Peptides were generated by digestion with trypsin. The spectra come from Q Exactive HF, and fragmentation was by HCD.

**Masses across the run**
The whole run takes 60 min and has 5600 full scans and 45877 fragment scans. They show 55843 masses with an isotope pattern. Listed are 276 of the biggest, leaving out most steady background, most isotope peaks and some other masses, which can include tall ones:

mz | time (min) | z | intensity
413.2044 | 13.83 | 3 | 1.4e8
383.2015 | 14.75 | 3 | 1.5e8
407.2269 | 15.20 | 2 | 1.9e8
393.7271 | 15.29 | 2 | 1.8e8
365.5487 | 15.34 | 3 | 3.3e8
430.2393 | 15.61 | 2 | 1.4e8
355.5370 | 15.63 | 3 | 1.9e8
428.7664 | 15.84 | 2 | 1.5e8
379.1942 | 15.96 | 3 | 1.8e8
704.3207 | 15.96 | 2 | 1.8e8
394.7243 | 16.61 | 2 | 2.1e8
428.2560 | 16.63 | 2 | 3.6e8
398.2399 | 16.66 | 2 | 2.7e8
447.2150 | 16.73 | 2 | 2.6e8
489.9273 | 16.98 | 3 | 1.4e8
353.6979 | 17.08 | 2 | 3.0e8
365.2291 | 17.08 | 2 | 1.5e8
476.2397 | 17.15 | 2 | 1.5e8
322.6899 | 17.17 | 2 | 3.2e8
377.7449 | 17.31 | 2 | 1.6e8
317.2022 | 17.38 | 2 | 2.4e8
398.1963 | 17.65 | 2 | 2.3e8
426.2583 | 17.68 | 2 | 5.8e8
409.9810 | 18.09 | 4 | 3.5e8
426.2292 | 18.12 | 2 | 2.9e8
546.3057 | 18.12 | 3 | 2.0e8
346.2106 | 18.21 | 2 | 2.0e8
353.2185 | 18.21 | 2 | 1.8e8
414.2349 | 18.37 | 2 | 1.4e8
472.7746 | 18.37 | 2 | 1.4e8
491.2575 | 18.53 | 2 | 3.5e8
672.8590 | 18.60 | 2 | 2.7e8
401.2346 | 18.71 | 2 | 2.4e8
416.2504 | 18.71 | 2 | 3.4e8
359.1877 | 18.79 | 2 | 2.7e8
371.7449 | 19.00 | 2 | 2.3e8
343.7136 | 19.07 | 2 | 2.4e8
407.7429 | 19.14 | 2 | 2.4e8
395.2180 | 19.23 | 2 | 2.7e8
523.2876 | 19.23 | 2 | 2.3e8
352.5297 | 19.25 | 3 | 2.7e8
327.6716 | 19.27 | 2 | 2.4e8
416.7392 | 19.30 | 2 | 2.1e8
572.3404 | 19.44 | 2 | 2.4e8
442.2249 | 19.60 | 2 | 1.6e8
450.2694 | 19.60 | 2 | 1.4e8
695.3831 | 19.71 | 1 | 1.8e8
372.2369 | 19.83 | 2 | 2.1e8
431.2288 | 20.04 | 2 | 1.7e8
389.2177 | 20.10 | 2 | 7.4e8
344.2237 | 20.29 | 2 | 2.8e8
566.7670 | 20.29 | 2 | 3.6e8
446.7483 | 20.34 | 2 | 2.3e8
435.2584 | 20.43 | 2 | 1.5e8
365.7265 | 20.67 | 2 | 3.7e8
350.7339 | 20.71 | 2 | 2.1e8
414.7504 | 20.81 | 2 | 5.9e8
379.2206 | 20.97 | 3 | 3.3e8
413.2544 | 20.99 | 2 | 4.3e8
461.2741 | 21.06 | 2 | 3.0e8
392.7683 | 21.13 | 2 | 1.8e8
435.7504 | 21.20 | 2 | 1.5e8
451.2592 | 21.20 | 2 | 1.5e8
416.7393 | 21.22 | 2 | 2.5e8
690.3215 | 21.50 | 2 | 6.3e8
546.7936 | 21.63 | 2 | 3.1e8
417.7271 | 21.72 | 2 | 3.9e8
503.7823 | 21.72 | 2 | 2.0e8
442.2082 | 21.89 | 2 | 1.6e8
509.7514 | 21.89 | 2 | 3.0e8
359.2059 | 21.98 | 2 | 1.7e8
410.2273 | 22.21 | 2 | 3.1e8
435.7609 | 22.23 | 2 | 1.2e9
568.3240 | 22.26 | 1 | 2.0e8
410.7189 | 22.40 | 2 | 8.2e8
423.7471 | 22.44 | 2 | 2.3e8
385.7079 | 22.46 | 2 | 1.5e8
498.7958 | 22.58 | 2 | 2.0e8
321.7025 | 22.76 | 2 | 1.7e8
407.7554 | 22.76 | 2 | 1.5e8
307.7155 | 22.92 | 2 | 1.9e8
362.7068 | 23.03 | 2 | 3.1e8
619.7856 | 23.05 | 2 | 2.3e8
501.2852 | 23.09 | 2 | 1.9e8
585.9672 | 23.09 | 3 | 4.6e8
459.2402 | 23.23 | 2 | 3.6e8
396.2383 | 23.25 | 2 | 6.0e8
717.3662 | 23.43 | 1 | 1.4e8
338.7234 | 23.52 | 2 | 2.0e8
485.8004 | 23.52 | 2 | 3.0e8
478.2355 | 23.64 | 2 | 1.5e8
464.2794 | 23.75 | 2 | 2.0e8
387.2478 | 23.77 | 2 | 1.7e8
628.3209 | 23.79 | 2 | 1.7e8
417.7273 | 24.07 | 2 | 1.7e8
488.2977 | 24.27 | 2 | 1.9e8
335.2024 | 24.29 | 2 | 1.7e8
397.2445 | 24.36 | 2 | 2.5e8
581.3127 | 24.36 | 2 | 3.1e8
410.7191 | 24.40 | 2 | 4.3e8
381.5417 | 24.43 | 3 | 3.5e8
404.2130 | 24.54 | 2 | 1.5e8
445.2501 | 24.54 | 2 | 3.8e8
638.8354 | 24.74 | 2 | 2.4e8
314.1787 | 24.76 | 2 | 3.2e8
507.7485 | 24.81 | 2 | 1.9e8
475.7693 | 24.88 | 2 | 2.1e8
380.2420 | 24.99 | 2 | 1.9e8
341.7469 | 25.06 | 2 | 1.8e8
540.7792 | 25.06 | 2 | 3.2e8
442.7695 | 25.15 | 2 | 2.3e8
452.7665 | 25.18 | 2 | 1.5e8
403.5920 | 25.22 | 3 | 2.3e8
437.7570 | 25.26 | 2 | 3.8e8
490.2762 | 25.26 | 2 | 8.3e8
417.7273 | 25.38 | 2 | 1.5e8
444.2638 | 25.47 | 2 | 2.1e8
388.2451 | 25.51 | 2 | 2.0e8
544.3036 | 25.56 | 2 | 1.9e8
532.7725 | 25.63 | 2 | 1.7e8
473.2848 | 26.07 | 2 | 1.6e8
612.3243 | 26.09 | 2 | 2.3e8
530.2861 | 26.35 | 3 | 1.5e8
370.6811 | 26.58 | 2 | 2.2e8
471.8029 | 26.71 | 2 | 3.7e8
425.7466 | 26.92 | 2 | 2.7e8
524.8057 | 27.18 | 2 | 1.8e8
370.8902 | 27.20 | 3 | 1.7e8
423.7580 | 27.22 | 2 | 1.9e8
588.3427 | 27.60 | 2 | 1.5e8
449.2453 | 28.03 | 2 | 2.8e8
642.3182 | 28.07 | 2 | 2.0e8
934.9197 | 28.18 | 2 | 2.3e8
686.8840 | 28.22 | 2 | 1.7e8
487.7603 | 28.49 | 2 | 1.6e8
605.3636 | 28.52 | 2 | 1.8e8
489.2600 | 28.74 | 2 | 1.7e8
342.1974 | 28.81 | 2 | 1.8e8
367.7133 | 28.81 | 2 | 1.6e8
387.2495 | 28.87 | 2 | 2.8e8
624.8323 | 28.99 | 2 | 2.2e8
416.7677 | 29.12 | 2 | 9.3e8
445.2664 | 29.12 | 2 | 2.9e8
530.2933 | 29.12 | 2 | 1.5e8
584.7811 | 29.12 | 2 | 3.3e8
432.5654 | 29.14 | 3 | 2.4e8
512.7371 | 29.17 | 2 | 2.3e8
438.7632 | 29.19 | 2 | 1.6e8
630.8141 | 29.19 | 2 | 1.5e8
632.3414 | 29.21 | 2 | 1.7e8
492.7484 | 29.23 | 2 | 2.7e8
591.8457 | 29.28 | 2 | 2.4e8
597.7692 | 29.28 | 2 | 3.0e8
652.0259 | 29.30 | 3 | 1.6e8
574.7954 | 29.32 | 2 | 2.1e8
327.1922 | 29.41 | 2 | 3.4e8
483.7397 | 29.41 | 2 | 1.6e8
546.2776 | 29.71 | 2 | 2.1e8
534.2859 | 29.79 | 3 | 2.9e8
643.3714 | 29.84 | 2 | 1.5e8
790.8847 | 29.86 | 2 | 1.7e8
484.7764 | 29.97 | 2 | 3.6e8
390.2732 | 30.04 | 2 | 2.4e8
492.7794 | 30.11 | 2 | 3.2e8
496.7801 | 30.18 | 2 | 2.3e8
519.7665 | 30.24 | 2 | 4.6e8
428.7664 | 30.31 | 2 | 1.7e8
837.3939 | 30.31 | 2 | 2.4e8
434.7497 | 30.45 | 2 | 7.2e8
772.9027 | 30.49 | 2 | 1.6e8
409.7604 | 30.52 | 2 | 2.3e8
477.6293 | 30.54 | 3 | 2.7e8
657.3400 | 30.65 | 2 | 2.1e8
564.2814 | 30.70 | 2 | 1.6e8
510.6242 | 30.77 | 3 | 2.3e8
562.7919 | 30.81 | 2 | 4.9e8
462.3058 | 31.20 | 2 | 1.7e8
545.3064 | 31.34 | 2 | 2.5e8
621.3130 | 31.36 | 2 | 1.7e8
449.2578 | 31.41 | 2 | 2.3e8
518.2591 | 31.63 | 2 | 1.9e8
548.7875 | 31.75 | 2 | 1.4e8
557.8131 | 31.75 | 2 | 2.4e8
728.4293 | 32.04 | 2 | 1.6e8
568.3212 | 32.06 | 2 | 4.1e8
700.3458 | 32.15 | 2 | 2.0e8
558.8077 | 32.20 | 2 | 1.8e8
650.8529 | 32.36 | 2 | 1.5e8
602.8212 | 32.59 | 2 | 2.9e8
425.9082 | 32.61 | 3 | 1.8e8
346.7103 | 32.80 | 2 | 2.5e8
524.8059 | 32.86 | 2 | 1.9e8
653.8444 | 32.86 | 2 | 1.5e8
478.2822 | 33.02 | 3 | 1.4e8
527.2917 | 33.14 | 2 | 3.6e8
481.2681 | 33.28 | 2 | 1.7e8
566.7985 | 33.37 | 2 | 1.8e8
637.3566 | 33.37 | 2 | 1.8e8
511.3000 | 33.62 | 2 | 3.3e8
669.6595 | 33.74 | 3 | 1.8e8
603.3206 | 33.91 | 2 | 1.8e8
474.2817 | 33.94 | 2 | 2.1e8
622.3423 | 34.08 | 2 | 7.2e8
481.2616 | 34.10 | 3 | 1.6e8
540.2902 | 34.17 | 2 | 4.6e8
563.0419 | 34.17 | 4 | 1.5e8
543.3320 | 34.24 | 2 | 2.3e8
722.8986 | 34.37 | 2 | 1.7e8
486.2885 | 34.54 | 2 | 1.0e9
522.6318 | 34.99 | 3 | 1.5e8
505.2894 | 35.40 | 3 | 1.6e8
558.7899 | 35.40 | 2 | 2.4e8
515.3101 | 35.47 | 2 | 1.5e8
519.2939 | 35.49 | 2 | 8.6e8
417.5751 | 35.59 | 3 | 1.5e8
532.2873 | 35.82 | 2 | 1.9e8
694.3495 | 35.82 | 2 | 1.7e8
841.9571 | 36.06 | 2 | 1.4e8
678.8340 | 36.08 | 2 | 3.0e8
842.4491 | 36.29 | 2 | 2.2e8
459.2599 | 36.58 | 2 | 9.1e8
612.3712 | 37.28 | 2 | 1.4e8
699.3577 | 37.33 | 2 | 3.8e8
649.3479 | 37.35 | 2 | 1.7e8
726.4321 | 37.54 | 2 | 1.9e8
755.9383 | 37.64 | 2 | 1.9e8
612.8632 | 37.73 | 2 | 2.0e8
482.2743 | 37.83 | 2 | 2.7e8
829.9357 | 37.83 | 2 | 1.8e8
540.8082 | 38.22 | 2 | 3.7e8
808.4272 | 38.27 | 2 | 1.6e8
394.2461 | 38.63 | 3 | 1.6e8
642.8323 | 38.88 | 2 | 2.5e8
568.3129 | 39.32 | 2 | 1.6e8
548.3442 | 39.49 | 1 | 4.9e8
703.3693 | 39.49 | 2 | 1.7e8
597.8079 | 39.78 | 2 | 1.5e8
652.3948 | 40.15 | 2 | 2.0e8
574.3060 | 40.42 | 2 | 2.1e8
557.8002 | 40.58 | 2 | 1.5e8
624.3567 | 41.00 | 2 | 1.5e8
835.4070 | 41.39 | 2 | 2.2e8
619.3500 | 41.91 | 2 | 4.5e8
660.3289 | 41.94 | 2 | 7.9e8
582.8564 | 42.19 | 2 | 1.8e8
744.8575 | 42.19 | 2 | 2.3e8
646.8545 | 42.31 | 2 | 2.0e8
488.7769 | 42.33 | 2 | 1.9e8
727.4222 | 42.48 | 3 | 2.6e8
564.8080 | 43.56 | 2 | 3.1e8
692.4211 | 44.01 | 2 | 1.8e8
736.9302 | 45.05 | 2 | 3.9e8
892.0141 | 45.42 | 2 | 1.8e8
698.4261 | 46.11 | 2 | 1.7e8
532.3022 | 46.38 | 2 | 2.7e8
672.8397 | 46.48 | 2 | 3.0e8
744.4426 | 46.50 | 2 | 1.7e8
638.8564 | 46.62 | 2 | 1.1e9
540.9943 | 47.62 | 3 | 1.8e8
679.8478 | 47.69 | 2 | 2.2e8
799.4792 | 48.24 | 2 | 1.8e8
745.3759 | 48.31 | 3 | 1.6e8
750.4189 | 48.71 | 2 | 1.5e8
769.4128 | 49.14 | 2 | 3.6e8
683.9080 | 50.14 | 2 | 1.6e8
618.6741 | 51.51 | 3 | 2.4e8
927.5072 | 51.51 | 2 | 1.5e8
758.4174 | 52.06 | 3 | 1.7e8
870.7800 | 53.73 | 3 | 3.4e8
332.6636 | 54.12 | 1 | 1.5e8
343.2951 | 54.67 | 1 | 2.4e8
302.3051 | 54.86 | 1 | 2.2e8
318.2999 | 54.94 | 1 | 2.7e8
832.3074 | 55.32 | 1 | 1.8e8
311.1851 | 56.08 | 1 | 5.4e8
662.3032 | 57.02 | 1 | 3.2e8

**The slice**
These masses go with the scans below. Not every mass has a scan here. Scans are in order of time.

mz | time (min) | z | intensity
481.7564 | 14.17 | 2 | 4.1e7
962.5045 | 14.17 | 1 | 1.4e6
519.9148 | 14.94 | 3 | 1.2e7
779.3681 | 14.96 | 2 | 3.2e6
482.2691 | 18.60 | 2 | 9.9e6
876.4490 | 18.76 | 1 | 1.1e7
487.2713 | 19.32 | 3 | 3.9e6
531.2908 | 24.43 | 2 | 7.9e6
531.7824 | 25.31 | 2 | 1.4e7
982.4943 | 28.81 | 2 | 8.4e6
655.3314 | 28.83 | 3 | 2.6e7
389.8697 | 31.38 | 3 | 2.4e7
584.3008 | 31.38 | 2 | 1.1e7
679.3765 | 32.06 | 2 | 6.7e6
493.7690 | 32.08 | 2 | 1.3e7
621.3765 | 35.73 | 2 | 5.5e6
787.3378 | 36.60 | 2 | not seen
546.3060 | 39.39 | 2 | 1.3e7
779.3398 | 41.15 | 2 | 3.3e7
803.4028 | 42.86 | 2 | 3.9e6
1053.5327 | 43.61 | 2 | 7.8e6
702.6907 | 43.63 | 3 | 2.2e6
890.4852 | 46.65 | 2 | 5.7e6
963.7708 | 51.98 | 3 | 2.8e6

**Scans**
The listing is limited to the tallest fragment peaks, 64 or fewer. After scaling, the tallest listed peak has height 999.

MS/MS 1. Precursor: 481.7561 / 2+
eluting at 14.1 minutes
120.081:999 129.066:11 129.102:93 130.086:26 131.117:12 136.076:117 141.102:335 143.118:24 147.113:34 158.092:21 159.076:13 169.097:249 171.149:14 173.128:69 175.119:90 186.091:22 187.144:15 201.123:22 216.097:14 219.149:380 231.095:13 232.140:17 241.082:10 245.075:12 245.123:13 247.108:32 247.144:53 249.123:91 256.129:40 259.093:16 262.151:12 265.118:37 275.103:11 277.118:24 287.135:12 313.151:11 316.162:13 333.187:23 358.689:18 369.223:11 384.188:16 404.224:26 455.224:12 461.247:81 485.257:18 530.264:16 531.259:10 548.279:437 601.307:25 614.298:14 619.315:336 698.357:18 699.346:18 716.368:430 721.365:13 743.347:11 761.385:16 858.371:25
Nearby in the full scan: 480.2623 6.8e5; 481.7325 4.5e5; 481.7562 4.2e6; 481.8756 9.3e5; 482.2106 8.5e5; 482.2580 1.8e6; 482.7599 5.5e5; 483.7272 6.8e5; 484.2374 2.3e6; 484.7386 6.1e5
Putative peptide: FVPASGAASR - 0.99
Assignments:
y1+ 175.119
y2+ 262.151
y3+ 333.187
y4+ 404.224
y5+ 461.247
y6+ 548.279
y7+ 619.315
y8+ 716.368
y8++ 358.689
b2+ 247.144
y1-NH3+ 158.092
y2-NH3+ 245.123
y3-NH3+ 316.162
y6-H2O+ 530.264
y7-H2O+ 601.307
y8-H2O+ 698.357
y8-NH3+ 699.346
a2+ 219.149
internal GA 129.066
internal PA-CO 141.102
internal AS 159.076
internal PA 169.097
internal ASG 216.097
internal PAS 256.129
internal ASGA 287.135
internal PASG 313.151
internal PASGA 384.188
internal PASGAA 455.224
imm. F 120.081

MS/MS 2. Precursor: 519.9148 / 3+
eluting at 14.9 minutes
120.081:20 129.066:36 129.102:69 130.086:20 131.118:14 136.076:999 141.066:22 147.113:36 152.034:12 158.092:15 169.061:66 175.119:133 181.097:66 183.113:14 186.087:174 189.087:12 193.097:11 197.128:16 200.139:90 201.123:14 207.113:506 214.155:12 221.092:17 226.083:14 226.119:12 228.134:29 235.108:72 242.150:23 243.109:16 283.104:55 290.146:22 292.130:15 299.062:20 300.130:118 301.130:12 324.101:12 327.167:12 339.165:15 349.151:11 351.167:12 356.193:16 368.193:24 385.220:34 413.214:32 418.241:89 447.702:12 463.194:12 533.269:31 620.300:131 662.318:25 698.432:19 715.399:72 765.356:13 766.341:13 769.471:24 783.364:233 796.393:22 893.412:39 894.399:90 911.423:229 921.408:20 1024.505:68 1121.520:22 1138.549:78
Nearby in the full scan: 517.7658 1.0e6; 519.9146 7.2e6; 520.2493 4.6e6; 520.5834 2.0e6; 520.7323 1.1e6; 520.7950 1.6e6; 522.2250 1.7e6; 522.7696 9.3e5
Putative peptide: AYGQNIQYSDKDR - 0.99
Assignments:
y1+ 175.119
y2+ 290.146
y3+ 418.241
y4+ 533.269
y5+ 620.300
y6+ 783.364
y7+ 911.423
y8+ 1024.505
y9+ 1138.549
y11++ 662.318
b2+ 235.108
b3+ 292.130
y1-NH3+ 158.092
y6-H2O+ 765.356
y6-NH3+ 766.341
y7-H2O+ 893.412
y7-NH3+ 894.399
y7-NH3++ 447.702
y9-NH3+ 1121.520
b8-NH3+ 921.408
a2+ 207.113
internal GQ 186.087
internal YG-CO 193.097
internal NI-CO 200.139
internal IQ-CO 214.155
internal YG 221.092
internal NI 228.134
internal IQ 242.150
internal QN 243.109
internal GQN 300.130
internal YGQ 349.151
internal QNI 356.193
internal GQNI 413.214
internal YGQN 463.194
imm. Y 136.076

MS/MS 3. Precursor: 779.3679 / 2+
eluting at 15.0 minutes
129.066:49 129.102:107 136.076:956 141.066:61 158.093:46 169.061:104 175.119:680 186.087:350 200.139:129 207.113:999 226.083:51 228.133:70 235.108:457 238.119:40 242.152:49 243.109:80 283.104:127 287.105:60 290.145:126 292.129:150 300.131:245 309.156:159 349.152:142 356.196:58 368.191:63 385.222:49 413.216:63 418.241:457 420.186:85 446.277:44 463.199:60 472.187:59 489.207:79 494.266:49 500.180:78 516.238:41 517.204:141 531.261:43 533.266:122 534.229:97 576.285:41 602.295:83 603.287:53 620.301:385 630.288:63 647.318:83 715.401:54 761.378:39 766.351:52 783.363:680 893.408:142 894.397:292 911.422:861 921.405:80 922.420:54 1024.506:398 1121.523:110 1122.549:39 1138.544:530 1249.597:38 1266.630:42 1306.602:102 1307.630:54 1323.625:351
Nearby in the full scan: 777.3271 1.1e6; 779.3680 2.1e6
The same neutral mass as scan 2, at another charge and at about the same time. The peaks in common include that scan's y2+, y3+, y4+, y5+, y6+, y7+, y8+ and y9+.
Putative peptide: AYGQNIQYSDKDR - 0.99
Assignments:
y1+ 175.119
y2+ 290.145
y3+ 418.241
y4+ 533.266
y5+ 620.301
y6+ 783.363
y7+ 911.422
y8+ 1024.506
y9+ 1138.544
y11+ 1323.625
b2+ 235.108
b3+ 292.129
b4+ 420.186
b5+ 534.229
b6+ 647.318
y1-NH3+ 158.093
y4-NH3+ 516.238
y5-H2O+ 602.295
y7-H2O+ 893.408
y7-NH3+ 894.397
y9-NH3+ 1121.523
y11-NH3+ 1306.602
b5-NH3+ 517.204
b6-NH3+ 630.288
b8-NH3+ 921.405
a2+ 207.113
internal GQ 186.087
internal NI-CO 200.139
internal NI 228.133
internal IQ 242.152
internal QN 243.109
internal GQN 300.131
internal YGQ 349.152
internal GQNI 413.216
imm. Y 136.076

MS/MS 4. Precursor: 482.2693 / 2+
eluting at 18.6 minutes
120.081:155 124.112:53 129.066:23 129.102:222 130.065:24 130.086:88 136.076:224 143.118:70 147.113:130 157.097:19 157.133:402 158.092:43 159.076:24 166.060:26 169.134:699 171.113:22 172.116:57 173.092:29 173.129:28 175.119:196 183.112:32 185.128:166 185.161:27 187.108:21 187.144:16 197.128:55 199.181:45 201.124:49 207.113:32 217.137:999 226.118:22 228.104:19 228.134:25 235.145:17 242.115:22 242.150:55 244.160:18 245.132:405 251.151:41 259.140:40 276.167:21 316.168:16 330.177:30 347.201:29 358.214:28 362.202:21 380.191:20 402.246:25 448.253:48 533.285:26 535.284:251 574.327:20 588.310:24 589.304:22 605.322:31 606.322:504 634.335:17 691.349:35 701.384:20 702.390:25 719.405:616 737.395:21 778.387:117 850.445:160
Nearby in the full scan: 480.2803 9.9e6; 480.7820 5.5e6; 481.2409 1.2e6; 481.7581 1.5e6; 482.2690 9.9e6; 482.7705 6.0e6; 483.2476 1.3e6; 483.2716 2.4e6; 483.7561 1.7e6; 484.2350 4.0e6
Putative peptide: IMIASTATR - 0.99
Assignments:
y1+ 175.119
y2+ 276.167
y3+ 347.201
y4+ 448.253
y5+ 535.284
y6+ 606.322
y7+ 719.405
y8+ 850.445
b2+ 245.132
b3+ 358.214
y1-NH3+ 158.092
y2-NH3+ 259.140
y3-NH3+ 330.177
y6-H2O+ 588.310
a2+ 217.137
internal AS 159.076
internal TA 173.092
internal MIA 316.168
Another precursor seems to contribute: ALSGTMINR (2+, m/z 481.76): b2+ 185.128, y3+ 402.246, y4+ 533.285, y5+ 634.335, y7+ 778.387

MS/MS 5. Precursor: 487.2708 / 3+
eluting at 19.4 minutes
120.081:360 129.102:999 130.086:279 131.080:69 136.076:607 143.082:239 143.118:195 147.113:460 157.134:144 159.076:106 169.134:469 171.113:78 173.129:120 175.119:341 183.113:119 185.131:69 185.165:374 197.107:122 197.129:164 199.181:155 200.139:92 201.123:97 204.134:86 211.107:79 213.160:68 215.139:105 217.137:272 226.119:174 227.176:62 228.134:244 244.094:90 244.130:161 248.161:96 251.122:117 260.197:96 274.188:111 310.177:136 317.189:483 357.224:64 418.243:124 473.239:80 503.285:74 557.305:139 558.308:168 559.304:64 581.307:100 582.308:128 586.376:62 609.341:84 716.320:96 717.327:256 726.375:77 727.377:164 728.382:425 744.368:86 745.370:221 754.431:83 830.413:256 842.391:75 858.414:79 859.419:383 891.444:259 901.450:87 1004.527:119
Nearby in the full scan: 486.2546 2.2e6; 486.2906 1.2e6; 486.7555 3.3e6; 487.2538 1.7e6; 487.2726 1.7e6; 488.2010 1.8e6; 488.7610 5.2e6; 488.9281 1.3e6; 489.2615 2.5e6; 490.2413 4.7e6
Putative peptide: LVDKIGTTEENLK - 0.99
Assignments:
y1+ 147.113
y2+ 260.197
y4+ 503.285
y8+ 891.444
y9+ 1004.527
b2+ 213.160
y1-H2O+ 129.102
y1-NH3+ 130.086
b3-H2O+ 310.177
a2+ 185.165

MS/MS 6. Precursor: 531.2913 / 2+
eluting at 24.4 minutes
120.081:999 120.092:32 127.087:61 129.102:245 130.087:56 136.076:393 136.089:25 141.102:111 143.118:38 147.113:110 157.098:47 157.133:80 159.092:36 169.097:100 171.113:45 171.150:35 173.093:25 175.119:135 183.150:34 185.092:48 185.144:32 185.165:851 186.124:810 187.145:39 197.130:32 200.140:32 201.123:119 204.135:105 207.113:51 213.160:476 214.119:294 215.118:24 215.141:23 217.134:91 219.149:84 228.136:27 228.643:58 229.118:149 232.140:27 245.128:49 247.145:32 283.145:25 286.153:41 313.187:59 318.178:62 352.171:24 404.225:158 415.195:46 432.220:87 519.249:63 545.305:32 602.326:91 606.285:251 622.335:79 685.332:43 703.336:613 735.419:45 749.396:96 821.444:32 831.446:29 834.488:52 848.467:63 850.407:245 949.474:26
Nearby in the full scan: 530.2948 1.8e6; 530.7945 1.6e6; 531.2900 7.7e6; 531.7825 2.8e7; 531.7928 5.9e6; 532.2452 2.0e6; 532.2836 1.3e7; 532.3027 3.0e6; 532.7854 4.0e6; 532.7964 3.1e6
Putative peptide: NVVFGINNGK - 0.99
Assignments:
y1+ 147.113
y2+ 204.135
y3+ 318.178
y4+ 432.220
y5+ 545.305
y6+ 602.326
y7+ 749.396
y8+ 848.467
b2+ 214.119
b3+ 313.187
y1-H2O+ 129.102
y1-NH3+ 130.087
y4-NH3+ 415.195
a2+ 186.124
imm. F 120.081

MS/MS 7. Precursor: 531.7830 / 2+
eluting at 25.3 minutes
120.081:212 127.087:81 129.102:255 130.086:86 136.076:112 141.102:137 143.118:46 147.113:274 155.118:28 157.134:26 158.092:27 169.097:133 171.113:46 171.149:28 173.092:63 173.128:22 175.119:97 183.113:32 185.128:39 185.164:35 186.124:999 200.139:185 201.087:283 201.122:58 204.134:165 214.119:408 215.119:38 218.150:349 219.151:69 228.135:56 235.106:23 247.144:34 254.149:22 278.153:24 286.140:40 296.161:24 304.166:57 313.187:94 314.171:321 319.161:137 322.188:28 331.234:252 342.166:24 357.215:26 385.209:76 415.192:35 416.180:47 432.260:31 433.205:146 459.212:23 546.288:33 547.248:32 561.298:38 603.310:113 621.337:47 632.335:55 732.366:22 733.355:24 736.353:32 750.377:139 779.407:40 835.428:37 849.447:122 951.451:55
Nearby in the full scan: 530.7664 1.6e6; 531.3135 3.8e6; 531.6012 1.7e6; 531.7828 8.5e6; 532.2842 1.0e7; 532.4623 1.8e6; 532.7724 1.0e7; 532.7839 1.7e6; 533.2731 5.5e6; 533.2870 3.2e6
Compared with scan 6, the neutral mass is about 0.98 Da heavier. The peaks in common include scan 6's b2+, b3+, y1+ and y2+. Shifted by that mass: that scan's y3+ to 319.161, y4+ to 433.205, y5+ to 546.288, y6+ to 603.310, y7+ to 750.377.
Putative peptide: NVVFGINN[+0.9840]GK - 0.99
Assignments:
y1+ 147.113
y2+ 204.134
y3+ 319.161
y4+ 433.205
y5+ 546.288
y6+ 603.310
y7+ 750.377
y8+ 849.447
b2+ 214.119
b3+ 313.187
y1-H2O+ 129.102
y1-NH3+ 130.086
y4-H2O+ 415.192
y4-NH3+ 416.180
y7-NH3+ 733.355
b3-NH3+ 296.161
a2+ 186.124
internal GI-CO 143.118
internal GI 171.113
internal IN-CO 200.139
internal VF-CO 219.151
internal IN 228.135
internal VF 247.144
internal VFG 304.166
imm. F 120.081

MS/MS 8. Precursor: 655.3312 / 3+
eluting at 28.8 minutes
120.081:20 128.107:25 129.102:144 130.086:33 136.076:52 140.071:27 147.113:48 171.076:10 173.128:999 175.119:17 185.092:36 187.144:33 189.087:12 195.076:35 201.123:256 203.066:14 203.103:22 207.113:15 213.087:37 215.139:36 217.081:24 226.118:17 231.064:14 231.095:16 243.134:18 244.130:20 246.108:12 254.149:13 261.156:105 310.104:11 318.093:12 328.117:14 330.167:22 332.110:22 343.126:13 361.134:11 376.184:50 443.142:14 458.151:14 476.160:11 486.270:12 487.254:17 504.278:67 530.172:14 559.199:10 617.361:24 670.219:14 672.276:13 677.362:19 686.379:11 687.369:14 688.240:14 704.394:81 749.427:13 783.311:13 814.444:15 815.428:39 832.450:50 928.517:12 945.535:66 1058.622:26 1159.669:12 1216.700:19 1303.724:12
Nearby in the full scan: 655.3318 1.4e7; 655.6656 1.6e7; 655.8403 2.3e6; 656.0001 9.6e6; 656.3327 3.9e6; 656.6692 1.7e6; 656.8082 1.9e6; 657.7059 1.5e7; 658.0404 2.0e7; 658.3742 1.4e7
Putative peptide: SLETDDSGTLLQSIKDNK - 0.99
Assignments:
y1+ 147.113
y2+ 261.156
y3+ 376.184
y4+ 504.278
y5+ 617.361
y6+ 704.394
y7+ 832.450
y8+ 945.535
y9+ 1058.622
y10+ 1159.669
y11+ 1216.700
y12+ 1303.724
b2+ 201.123
b3+ 330.167
y1-H2O+ 129.102
y1-NH3+ 130.086
y2-NH3+ 244.130
y4-H2O+ 486.270
y4-NH3+ 487.254
y6-H2O+ 686.379
y6-NH3+ 687.369
y7-H2O+ 814.444
y7-NH3+ 815.428
y8-NH3+ 928.517
a2+ 173.128
internal TL-CO 187.144
internal TD-CO 189.087
internal DS 203.066
internal ET-CO 203.103
internal ET-H2O 213.087
internal TL 215.139
internal TD 217.081
internal ET 231.095
internal LE 243.134
internal SGT 246.108
internal DDS 318.093
internal TDD 332.110
internal DSGT 361.134

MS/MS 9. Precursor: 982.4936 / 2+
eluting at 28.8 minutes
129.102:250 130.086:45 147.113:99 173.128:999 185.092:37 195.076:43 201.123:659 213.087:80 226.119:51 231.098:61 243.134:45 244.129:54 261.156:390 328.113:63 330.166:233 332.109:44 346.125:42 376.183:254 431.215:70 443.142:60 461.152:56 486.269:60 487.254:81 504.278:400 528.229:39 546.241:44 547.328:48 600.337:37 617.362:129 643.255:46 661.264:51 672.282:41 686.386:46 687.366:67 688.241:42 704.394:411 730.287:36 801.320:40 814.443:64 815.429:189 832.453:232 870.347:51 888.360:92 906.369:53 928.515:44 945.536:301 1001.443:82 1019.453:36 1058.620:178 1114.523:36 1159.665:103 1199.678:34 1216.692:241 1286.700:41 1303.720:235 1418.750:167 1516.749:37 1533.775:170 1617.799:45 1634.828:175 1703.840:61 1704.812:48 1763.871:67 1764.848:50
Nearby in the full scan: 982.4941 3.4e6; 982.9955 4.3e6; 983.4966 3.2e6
Same neutral mass as scan 8, at another charge and at about the same time. Shared peaks include that scan's y5+, y6+, y7+, y8+, y9+, y10+, y11+ and y12+.
Putative peptide: SLETDDSGTLLQSIKDNK - 0.99
Assignments:
y1+ 147.113
y2+ 261.156
y3+ 376.183
y4+ 504.278
y5+ 617.362
y6+ 704.394
y7+ 832.453
y8+ 945.536
y9+ 1058.620
y10+ 1159.665
y11+ 1216.692
y12+ 1303.720
y13+ 1418.750
y14+ 1533.775
y15+ 1634.828
y16+ 1763.871
b2+ 201.123
b3+ 330.166
b4+ 431.215
b5+ 546.241
b6+ 661.264
b9+ 906.369
b10+ 1019.453
b16+ 1703.840
y1-H2O+ 129.102
y1-NH3+ 130.086
y2-NH3+ 244.129
y4-H2O+ 486.269
y4-NH3+ 487.254
y5-NH3+ 600.337
y6-H2O+ 686.386
y6-NH3+ 687.366
y7-H2O+ 814.443
y7-NH3+ 815.429
y8-NH3+ 928.515
y12-NH3+ 1286.700
y14-NH3+ 1516.749
y15-NH3+ 1617.799
b5-H2O+ 528.229
b6-H2O+ 643.255
b7-H2O+ 730.287
b9-H2O+ 888.360
b10-H2O+ 1001.443
b11-H2O+ 1114.523
a2+ 173.128
internal ET-H2O 213.087
internal ET 231.098
internal LE 243.134
internal ETD-H2O 328.113
internal TDD 332.109
internal ETD 346.125
internal ETDD 461.152

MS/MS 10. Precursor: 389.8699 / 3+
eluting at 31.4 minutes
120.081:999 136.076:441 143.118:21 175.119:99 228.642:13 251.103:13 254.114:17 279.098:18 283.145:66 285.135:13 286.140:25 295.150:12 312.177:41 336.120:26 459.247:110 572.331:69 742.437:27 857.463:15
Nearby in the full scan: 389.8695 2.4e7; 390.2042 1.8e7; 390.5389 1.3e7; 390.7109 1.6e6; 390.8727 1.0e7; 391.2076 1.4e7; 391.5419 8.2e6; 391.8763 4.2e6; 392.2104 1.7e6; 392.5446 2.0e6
Putative peptide: FYDGLIFHR - 0.99
Assignments:
y1+ 175.119
y2+ 312.177
y3+ 459.247
y4+ 572.331
y6+ 742.437
y7+ 857.463
y2-NH3+ 295.150
a2+ 283.145
internal YD-CO 251.103
internal YD 279.098
internal FH 285.135
internal DGL 286.140
internal YDG 336.120
imm. F 120.081
imm. Y 136.076

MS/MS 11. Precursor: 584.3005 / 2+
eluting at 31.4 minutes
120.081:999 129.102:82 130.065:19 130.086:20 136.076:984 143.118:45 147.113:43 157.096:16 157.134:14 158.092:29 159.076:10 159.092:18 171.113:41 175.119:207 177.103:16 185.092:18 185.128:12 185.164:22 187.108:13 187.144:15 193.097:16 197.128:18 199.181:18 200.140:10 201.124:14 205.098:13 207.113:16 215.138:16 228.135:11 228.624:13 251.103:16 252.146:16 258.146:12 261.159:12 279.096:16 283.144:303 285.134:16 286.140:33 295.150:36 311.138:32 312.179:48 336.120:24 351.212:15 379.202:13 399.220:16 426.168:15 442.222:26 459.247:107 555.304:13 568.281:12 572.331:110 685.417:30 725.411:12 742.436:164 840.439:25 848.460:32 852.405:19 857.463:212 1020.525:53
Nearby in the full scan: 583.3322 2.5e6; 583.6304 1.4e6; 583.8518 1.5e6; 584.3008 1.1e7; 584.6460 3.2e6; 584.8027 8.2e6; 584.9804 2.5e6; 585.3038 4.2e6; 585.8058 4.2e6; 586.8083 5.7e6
Same neutral mass as scan 10, at another charge and at about the same time. Recurring here: that scan's y1+, y2+, y3+, y4+, y6+ and y7+.
Putative peptide: FYDGLIFHR - 0.99
Assignments:
y1+ 175.119
y2+ 312.179
y3+ 459.247
y4+ 572.331
y5+ 685.417
y6+ 742.436
y7+ 857.463
y8+ 1020.525
b2+ 311.138
b3+ 426.168
y1-NH3+ 158.092
y2-NH3+ 295.150
y3-NH3+ 442.222
y4-NH3+ 555.304
y6-NH3+ 725.411
y7-NH3+ 840.439
a2+ 283.144
internal GL-CO 143.118
internal GL 171.113
internal YD-CO 251.103
internal IF 261.159
internal YD 279.096
internal FH 285.134
internal DGL 286.140
internal YDG 336.120
imm. F 120.081
imm. Y 136.076

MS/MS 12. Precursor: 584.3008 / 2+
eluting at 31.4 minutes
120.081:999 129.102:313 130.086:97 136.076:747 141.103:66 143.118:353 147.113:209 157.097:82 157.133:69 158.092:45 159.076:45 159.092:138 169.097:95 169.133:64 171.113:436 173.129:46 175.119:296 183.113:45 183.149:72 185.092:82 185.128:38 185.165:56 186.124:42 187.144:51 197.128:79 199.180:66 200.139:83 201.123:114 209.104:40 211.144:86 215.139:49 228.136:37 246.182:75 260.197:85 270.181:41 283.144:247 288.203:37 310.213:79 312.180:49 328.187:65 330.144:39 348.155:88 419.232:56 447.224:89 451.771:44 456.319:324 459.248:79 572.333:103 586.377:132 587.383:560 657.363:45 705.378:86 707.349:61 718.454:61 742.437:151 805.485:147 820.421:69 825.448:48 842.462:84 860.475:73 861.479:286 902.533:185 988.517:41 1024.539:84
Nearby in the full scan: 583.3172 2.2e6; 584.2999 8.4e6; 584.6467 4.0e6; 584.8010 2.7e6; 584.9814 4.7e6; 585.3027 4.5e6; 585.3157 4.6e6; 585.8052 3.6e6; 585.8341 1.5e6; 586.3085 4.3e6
Same precursor as scan 11 and at about the same time. Shared peaks include that scan's y1+, y2+, y3+, y4+ and y6+.
Putative peptide: FYDGLIFHR - 0.98
Assignments:
y1+ 175.119
y2+ 312.180
y3+ 459.248
y4+ 572.333
y6+ 742.437
y1-NH3+ 158.092
a2+ 283.144
imm. F 120.081
imm. Y 136.076

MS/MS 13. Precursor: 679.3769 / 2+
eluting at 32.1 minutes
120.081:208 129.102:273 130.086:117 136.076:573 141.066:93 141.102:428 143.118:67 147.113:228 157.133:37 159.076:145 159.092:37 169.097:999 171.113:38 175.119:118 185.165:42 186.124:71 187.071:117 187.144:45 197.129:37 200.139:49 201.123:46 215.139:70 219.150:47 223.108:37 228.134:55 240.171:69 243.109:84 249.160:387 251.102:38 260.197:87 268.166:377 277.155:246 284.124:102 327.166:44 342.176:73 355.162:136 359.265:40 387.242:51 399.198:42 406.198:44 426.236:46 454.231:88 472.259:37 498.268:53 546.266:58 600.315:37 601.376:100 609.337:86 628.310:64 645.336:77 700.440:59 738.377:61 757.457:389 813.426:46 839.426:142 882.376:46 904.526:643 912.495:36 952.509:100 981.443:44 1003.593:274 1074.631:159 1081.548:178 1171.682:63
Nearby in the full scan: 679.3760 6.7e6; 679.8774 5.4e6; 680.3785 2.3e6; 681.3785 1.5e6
Putative peptide: GEPAVFGVNQVIK - 0.99
Assignments:
y1+ 147.113
y2+ 260.197
y3+ 359.265
y6+ 700.440
y7+ 757.457
y8+ 904.526
y9+ 1003.593
y10+ 1074.631
y11+ 1171.682
b2+ 187.071
b3+ 284.124
b4+ 355.162
b5+ 454.231
y1-H2O+ 129.102
y1-NH3+ 130.086
a2+ 159.076
a4+ 327.166
a5+ 426.236
internal PAV 268.166
internal VNQ 342.176
internal GVNQ 399.198
internal PAVFG 472.259
imm. F 120.081

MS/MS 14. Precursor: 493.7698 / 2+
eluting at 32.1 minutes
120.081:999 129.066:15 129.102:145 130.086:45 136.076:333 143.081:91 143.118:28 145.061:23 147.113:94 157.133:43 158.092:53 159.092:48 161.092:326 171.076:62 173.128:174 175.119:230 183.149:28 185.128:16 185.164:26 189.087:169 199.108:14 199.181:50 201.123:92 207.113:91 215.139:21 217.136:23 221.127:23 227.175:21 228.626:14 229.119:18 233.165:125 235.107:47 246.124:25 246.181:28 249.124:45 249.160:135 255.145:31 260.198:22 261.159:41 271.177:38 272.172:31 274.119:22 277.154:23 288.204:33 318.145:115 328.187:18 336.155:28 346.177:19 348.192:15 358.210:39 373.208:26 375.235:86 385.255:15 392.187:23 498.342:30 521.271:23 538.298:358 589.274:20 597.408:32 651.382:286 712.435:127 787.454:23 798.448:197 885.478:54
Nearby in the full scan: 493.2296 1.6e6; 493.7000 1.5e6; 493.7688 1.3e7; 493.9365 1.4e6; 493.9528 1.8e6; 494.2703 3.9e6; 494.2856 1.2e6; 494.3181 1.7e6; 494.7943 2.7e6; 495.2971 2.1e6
Putative peptide: TSFLYSLR - 0.99
Assignments:
y1+ 175.119
y2+ 288.204
y3+ 375.235
y4+ 538.298
y5+ 651.382
y6+ 798.448
y7+ 885.478
b2+ 189.087
b3+ 336.155
y1-NH3+ 158.092
y2-NH3+ 271.177
y3-NH3+ 358.210
y4-NH3+ 521.271
b2-H2O+ 171.076
b3-H2O+ 318.145
a2+ 161.092
internal SL-CO 173.128
internal SL 201.123
internal SF-CO 207.113
internal FL-CO 233.165
internal SF 235.107
internal LY-CO 249.160
internal FL 261.159
internal LY 277.154
internal SFL 348.192
imm. F 120.081
imm. Y 136.076

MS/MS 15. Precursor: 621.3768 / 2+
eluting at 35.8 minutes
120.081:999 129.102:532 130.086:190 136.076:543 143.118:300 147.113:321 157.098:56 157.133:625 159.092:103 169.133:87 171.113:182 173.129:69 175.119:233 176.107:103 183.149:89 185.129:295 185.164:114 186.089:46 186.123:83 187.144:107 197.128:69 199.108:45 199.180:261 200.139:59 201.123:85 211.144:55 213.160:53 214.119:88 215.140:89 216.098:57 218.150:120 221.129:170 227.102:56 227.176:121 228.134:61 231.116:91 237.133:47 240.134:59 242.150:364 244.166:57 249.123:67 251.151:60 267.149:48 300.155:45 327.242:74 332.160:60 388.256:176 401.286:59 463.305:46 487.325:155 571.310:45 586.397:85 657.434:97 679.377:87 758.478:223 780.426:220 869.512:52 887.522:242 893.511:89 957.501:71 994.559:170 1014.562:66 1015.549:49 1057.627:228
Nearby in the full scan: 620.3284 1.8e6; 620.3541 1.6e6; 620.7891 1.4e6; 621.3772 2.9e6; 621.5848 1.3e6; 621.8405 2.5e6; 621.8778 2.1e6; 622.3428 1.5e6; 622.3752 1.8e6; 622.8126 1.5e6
Putative peptide: ALGLETAVVGLAK - 0.99
Assignments:
y1+ 147.113
y2+ 218.150
y4+ 388.256
y5+ 487.325
y6+ 586.397
y7+ 657.434
y8+ 758.478
y9+ 887.522
y11+ 1057.627
b2+ 185.129
b3+ 242.150
y1-H2O+ 129.102
y1-NH3+ 130.086
y2-H2O+ 200.139
y2-NH3+ 201.123
y9-H2O+ 869.512
b10-H2O+ 893.511
a2+ 157.133
internal GLE 300.155

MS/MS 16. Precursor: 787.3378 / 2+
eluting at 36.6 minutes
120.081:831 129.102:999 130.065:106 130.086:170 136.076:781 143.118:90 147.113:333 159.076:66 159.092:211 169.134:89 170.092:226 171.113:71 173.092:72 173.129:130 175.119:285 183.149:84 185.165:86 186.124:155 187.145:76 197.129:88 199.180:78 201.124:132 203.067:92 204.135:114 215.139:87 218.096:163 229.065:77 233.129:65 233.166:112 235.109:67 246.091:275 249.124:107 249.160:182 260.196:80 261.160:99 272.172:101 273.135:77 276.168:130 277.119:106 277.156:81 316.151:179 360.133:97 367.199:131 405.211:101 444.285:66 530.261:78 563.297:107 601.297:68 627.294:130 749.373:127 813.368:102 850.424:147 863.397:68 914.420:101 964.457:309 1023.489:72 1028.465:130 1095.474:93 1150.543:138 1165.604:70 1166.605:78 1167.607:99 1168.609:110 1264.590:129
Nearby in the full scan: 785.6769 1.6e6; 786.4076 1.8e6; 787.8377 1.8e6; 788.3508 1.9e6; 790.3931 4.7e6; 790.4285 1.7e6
Putative peptide: NMNWNTWGM[+15.9949]FTR - 0.99
Assignments:
y1+ 175.119
y2+ 276.168
y5+ 627.294
y6+ 813.368
y7+ 914.420
y8+ 1028.465
b2+ 246.091
b3+ 360.133
y5-CH4SO+ 563.297
y6-CH4SO+ 749.373
y7-CH4SO+ 850.424
y9-CH4SO+ 1150.543
y10-CH4SO+ 1264.590
b2-NH3+ 229.065
a2+ 218.096
imm. F 120.081
imm. W 159.092

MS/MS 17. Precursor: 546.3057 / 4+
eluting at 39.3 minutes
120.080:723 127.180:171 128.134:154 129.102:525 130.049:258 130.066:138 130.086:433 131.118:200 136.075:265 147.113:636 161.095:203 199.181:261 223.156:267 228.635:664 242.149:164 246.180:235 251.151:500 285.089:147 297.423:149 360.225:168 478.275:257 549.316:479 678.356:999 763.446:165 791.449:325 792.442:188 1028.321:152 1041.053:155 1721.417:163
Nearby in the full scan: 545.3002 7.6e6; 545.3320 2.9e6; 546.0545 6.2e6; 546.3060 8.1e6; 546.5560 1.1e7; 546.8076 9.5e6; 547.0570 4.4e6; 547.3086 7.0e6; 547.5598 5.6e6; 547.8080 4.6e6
Putative peptide: HLGLGAEIIQGTMHHILNVK as its M+1 isotope - 0.90
Assignments:
y1+ 147.113
y2+ 246.180
y3+ 360.225
b2+ 251.151
b5+ 478.275
b6+ 549.316
b7+ 678.356
b8+ 791.449
y1-H2O+ 129.102
y1-NH3+ 130.086
a2+ 223.156
a8+ 763.446
internal IQ 242.149

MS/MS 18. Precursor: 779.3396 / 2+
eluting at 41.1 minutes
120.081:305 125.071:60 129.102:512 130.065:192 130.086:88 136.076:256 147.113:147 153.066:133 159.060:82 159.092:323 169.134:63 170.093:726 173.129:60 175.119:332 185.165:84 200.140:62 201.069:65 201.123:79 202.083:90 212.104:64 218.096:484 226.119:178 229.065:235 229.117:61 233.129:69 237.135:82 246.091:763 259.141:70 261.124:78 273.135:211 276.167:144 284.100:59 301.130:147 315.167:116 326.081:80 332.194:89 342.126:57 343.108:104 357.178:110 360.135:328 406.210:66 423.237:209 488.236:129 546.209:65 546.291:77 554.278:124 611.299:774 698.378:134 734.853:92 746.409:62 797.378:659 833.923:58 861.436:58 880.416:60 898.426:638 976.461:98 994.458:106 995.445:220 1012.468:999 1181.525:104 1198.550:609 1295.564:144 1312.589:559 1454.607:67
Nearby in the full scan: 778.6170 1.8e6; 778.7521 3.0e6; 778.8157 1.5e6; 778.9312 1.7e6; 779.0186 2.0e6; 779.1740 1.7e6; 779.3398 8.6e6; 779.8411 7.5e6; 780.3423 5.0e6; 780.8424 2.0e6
Against scan 16, this peptide measures about 16.00 Da lighter. The peaks in common include that scan's b2+, b3+, y1+ and y2+. Moved by the same mass: scan 16's y5+ to 611.299, y6+ to 797.378, y7+ to 898.426, y8+ to 1012.468.
Putative peptide: NMNWNTWGMFTR - 0.99
Assignments:
y1+ 175.119
y2+ 276.167
y3+ 423.237
y4+ 554.278
y5+ 611.299
y6+ 797.378
y7+ 898.426
y8+ 1012.468
y9+ 1198.550
y10+ 1312.589
b2+ 246.091
b3+ 360.135
b4+ 546.209
y2-NH3+ 259.141
y3-NH3+ 406.210
y7-H2O+ 880.416
y8-H2O+ 994.458
y8-NH3+ 995.445
y9-NH3+ 1181.525
y10-NH3+ 1295.564
b2-NH3+ 229.065
b3-H2O+ 342.126
b3-NH3+ 343.108
a2+ 218.096
internal NW-CO 273.135
internal NW 301.130
imm. F 120.081
imm. W 159.092
Another precursor seems to contribute: LDQLIYIPLPDEK (2+, m/z 778.93): y1+ 147.113, b2+ 229.117, b3+ 357.178, y4+ 488.236, y6+ 698.378, b6+ 746.409

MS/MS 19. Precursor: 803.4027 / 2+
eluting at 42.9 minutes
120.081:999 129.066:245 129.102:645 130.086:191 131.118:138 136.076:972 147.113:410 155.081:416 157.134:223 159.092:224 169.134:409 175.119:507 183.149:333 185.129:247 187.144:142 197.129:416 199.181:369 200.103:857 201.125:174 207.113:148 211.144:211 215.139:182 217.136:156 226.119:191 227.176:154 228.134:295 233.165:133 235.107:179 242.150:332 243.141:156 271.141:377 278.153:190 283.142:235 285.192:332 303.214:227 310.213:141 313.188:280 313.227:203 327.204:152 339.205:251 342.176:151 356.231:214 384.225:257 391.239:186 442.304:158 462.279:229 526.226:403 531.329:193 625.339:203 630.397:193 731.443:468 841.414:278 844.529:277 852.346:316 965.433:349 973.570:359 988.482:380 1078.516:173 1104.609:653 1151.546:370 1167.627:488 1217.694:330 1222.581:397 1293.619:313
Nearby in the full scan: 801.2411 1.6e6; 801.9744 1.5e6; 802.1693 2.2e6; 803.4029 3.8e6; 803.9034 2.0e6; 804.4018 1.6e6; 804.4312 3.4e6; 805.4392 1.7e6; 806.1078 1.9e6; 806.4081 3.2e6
Putative peptide: AGALAAYFSEYALMK - 0.99
Assignments:
y1+ 147.113
y2+ 278.153
y3+ 391.239
y4+ 462.279
y5+ 625.339
y7+ 841.414
y8+ 988.482
y9+ 1151.546
y10+ 1222.581
y11+ 1293.619
b2+ 129.066
b3+ 200.103
b4+ 313.188
b5+ 384.225
y1-H2O+ 129.102
y1-NH3+ 130.086
a4+ 285.192
a5+ 356.231
internal GAL 242.150
internal ALAA 327.204
imm. F 120.081
imm. Y 136.076

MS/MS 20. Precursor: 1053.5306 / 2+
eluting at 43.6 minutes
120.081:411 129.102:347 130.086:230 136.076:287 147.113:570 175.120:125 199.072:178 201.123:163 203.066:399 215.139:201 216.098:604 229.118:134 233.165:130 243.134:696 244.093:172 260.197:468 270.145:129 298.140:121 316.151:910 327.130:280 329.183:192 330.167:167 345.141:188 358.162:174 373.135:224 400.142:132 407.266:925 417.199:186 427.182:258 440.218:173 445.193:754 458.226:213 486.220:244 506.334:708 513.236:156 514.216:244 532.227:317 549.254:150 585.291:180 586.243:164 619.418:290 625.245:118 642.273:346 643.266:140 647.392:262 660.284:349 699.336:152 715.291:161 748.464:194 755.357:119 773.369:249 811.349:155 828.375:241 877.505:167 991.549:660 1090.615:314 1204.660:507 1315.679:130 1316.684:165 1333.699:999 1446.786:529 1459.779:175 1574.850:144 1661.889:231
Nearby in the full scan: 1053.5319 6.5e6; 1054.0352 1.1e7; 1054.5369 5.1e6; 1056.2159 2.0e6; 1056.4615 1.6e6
Putative peptide: SDLESQIENVNEEIVFLK - 0.99
Assignments:
y1+ 147.113
y2+ 260.197
y3+ 407.266
y4+ 506.334
y5+ 619.418
y6+ 748.464
y7+ 877.505
y8+ 991.549
y9+ 1090.615
y10+ 1204.660
y11+ 1333.699
y12+ 1446.786
y13+ 1574.850
y14+ 1661.889
b2+ 203.066
b3+ 316.151
b4+ 445.193
b5+ 532.227
b6+ 660.284
b7+ 773.369
y1-H2O+ 129.102
y1-NH3+ 130.086
y11-H2O+ 1315.679
y11-NH3+ 1316.684
b3-H2O+ 298.140
b4-H2O+ 427.182
b5-H2O+ 514.216
b6-H2O+ 642.273
b7-H2O+ 755.357
a4+ 417.199
internal DL-CO 201.123
internal LE-CO 215.139
internal SQ 216.098
internal DL 229.118
internal LE 243.134
internal EN 244.093
internal ESQ-H2O 327.130
internal SQI 329.183
internal LES 330.167
internal ESQ 345.141
internal DLE 358.162
internal NEE 373.135
internal LESQ 458.226
internal NEEI 486.220
imm. F 120.081

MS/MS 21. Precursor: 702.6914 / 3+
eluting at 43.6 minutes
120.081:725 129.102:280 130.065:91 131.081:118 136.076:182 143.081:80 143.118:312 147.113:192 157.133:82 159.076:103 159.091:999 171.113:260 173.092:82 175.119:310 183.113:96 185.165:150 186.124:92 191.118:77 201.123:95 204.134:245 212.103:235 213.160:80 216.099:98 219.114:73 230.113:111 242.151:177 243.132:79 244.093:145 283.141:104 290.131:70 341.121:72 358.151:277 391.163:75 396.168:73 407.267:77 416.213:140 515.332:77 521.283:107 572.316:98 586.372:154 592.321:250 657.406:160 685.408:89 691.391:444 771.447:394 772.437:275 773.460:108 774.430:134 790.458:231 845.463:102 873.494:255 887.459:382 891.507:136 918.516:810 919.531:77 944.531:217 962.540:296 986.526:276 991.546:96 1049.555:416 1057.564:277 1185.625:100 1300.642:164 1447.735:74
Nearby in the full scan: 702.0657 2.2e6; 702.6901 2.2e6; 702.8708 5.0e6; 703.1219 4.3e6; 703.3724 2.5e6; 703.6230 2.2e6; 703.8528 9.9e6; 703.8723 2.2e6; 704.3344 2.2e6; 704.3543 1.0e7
Same neutral mass as scan 20, at another charge and at about the same time. The peaks in common include that scan's y1+, y3+ and y8+.
Putative peptide: SDLESQIENVNEEIVFLK - 0.60
Assignments:
y1+ 147.113
y3+ 407.267
y3++ 204.134
y8+ 991.546
y1-H2O+ 129.102
y15-NH3++ 887.459
imm. F 120.081

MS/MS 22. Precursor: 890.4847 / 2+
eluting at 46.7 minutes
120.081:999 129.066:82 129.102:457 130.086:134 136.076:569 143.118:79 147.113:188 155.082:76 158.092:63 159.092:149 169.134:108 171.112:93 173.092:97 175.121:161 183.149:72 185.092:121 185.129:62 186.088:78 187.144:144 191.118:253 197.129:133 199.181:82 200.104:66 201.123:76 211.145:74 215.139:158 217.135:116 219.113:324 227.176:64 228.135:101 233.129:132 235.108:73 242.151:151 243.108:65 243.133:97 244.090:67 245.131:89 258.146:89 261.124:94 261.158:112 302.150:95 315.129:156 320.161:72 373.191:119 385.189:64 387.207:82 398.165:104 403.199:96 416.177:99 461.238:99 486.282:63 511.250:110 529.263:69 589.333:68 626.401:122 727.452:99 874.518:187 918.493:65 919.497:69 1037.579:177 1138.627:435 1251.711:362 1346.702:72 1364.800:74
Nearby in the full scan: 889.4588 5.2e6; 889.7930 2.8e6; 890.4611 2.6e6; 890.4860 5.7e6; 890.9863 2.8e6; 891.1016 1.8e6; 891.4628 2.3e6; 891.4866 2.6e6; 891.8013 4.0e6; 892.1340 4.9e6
Putative peptide: AGADTIITYFTPQLLR - 0.99
Assignments:
y1+ 175.121
y5+ 626.401
y6+ 727.452
y7+ 874.518
y8+ 1037.579
y9+ 1138.627
y10+ 1251.711
y11+ 1364.800
b2+ 129.066
b3+ 200.104
b4+ 315.129
b5+ 416.177
b6+ 529.263
y1-NH3+ 158.092
b5-H2O+ 398.165
b6-H2O+ 511.250
internal TI-CO 187.144
internal TI-H2O 197.129
internal II-CO 199.181
internal TI 215.139
internal II 227.176
internal QL 242.151
imm. F 120.081
imm. Y 136.076

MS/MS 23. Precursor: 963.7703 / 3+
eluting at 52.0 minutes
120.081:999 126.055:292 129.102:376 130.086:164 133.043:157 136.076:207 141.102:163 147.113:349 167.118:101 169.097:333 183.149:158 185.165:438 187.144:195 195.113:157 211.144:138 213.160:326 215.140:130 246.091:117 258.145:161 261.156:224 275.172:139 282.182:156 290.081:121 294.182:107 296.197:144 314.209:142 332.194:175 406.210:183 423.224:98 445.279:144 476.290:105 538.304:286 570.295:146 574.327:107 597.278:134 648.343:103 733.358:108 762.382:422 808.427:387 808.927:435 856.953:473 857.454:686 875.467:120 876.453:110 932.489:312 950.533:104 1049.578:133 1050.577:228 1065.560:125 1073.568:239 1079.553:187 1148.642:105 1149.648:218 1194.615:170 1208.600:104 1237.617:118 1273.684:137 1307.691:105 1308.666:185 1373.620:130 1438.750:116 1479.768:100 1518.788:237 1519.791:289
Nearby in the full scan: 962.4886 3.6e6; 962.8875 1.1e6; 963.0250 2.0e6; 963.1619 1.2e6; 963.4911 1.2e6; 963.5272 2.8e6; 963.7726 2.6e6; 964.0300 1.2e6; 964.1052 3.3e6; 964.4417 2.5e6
Putative peptide: GQGPAWANSLFEDFC[+57.0215]EFGLGMELANK as its M+1 isotope - 0.85; alternatively GQGPAWAN[+0.9840]SLFEDFC[+57.0215]EFGLGMELANK - 0.05
A deamidated peptide is hard to tell from a heavier isotope of the unmodified one.
Assignments for the leading candidate:
y1+ 147.113
y2+ 261.156
y3+ 332.194
y4+ 445.279
y5+ 574.327
y7+ 762.382
y8+ 875.467
y9+ 932.489
y10+ 1079.553
y11+ 1208.600
b6+ 597.278
b13+ 1373.620
y1-H2O+ 129.102
y1-NH3+ 130.086
y8-H2O+ 857.454
imm. F 120.081
imm. C(cam) 133.043

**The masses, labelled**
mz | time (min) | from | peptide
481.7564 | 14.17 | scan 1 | FVPASGAASR
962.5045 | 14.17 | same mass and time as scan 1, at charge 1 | FVPASGAASR
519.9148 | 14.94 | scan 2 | AYGQNIQYSDKDR
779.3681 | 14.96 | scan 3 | AYGQNIQYSDKDR
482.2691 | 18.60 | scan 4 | IMIASTATR
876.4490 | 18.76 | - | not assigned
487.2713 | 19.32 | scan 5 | LVDKIGTTEENLK
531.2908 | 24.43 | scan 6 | NVVFGINNGK
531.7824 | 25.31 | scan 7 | NVVFGINN[+0.9840]GK
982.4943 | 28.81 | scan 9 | SLETDDSGTLLQSIKDNK
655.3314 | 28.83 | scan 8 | SLETDDSGTLLQSIKDNK
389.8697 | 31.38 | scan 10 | FYDGLIFHR
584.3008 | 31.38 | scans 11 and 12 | FYDGLIFHR
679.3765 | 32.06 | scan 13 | GEPAVFGVNQVIK
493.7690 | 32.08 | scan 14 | TSFLYSLR
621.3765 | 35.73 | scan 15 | ALGLETAVVGLAK
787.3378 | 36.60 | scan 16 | NMNWNTWGM[+15.9949]FTR
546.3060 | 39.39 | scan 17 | HLGLGAEIIQGTMHHILNVK as its M+1 isotope
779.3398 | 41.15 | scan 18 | NMNWNTWGMFTR
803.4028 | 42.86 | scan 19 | AGALAAYFSEYALMK
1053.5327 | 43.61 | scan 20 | SDLESQIENVNEEIVFLK
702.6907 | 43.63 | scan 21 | SDLESQIENVNEEIVFLK (uncertain)
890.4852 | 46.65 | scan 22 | AGADTIITYFTPQLLR
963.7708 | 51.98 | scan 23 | GQGPAWANSLFEDFC[+57.0215]EFGLGMELANK as its M+1 isotope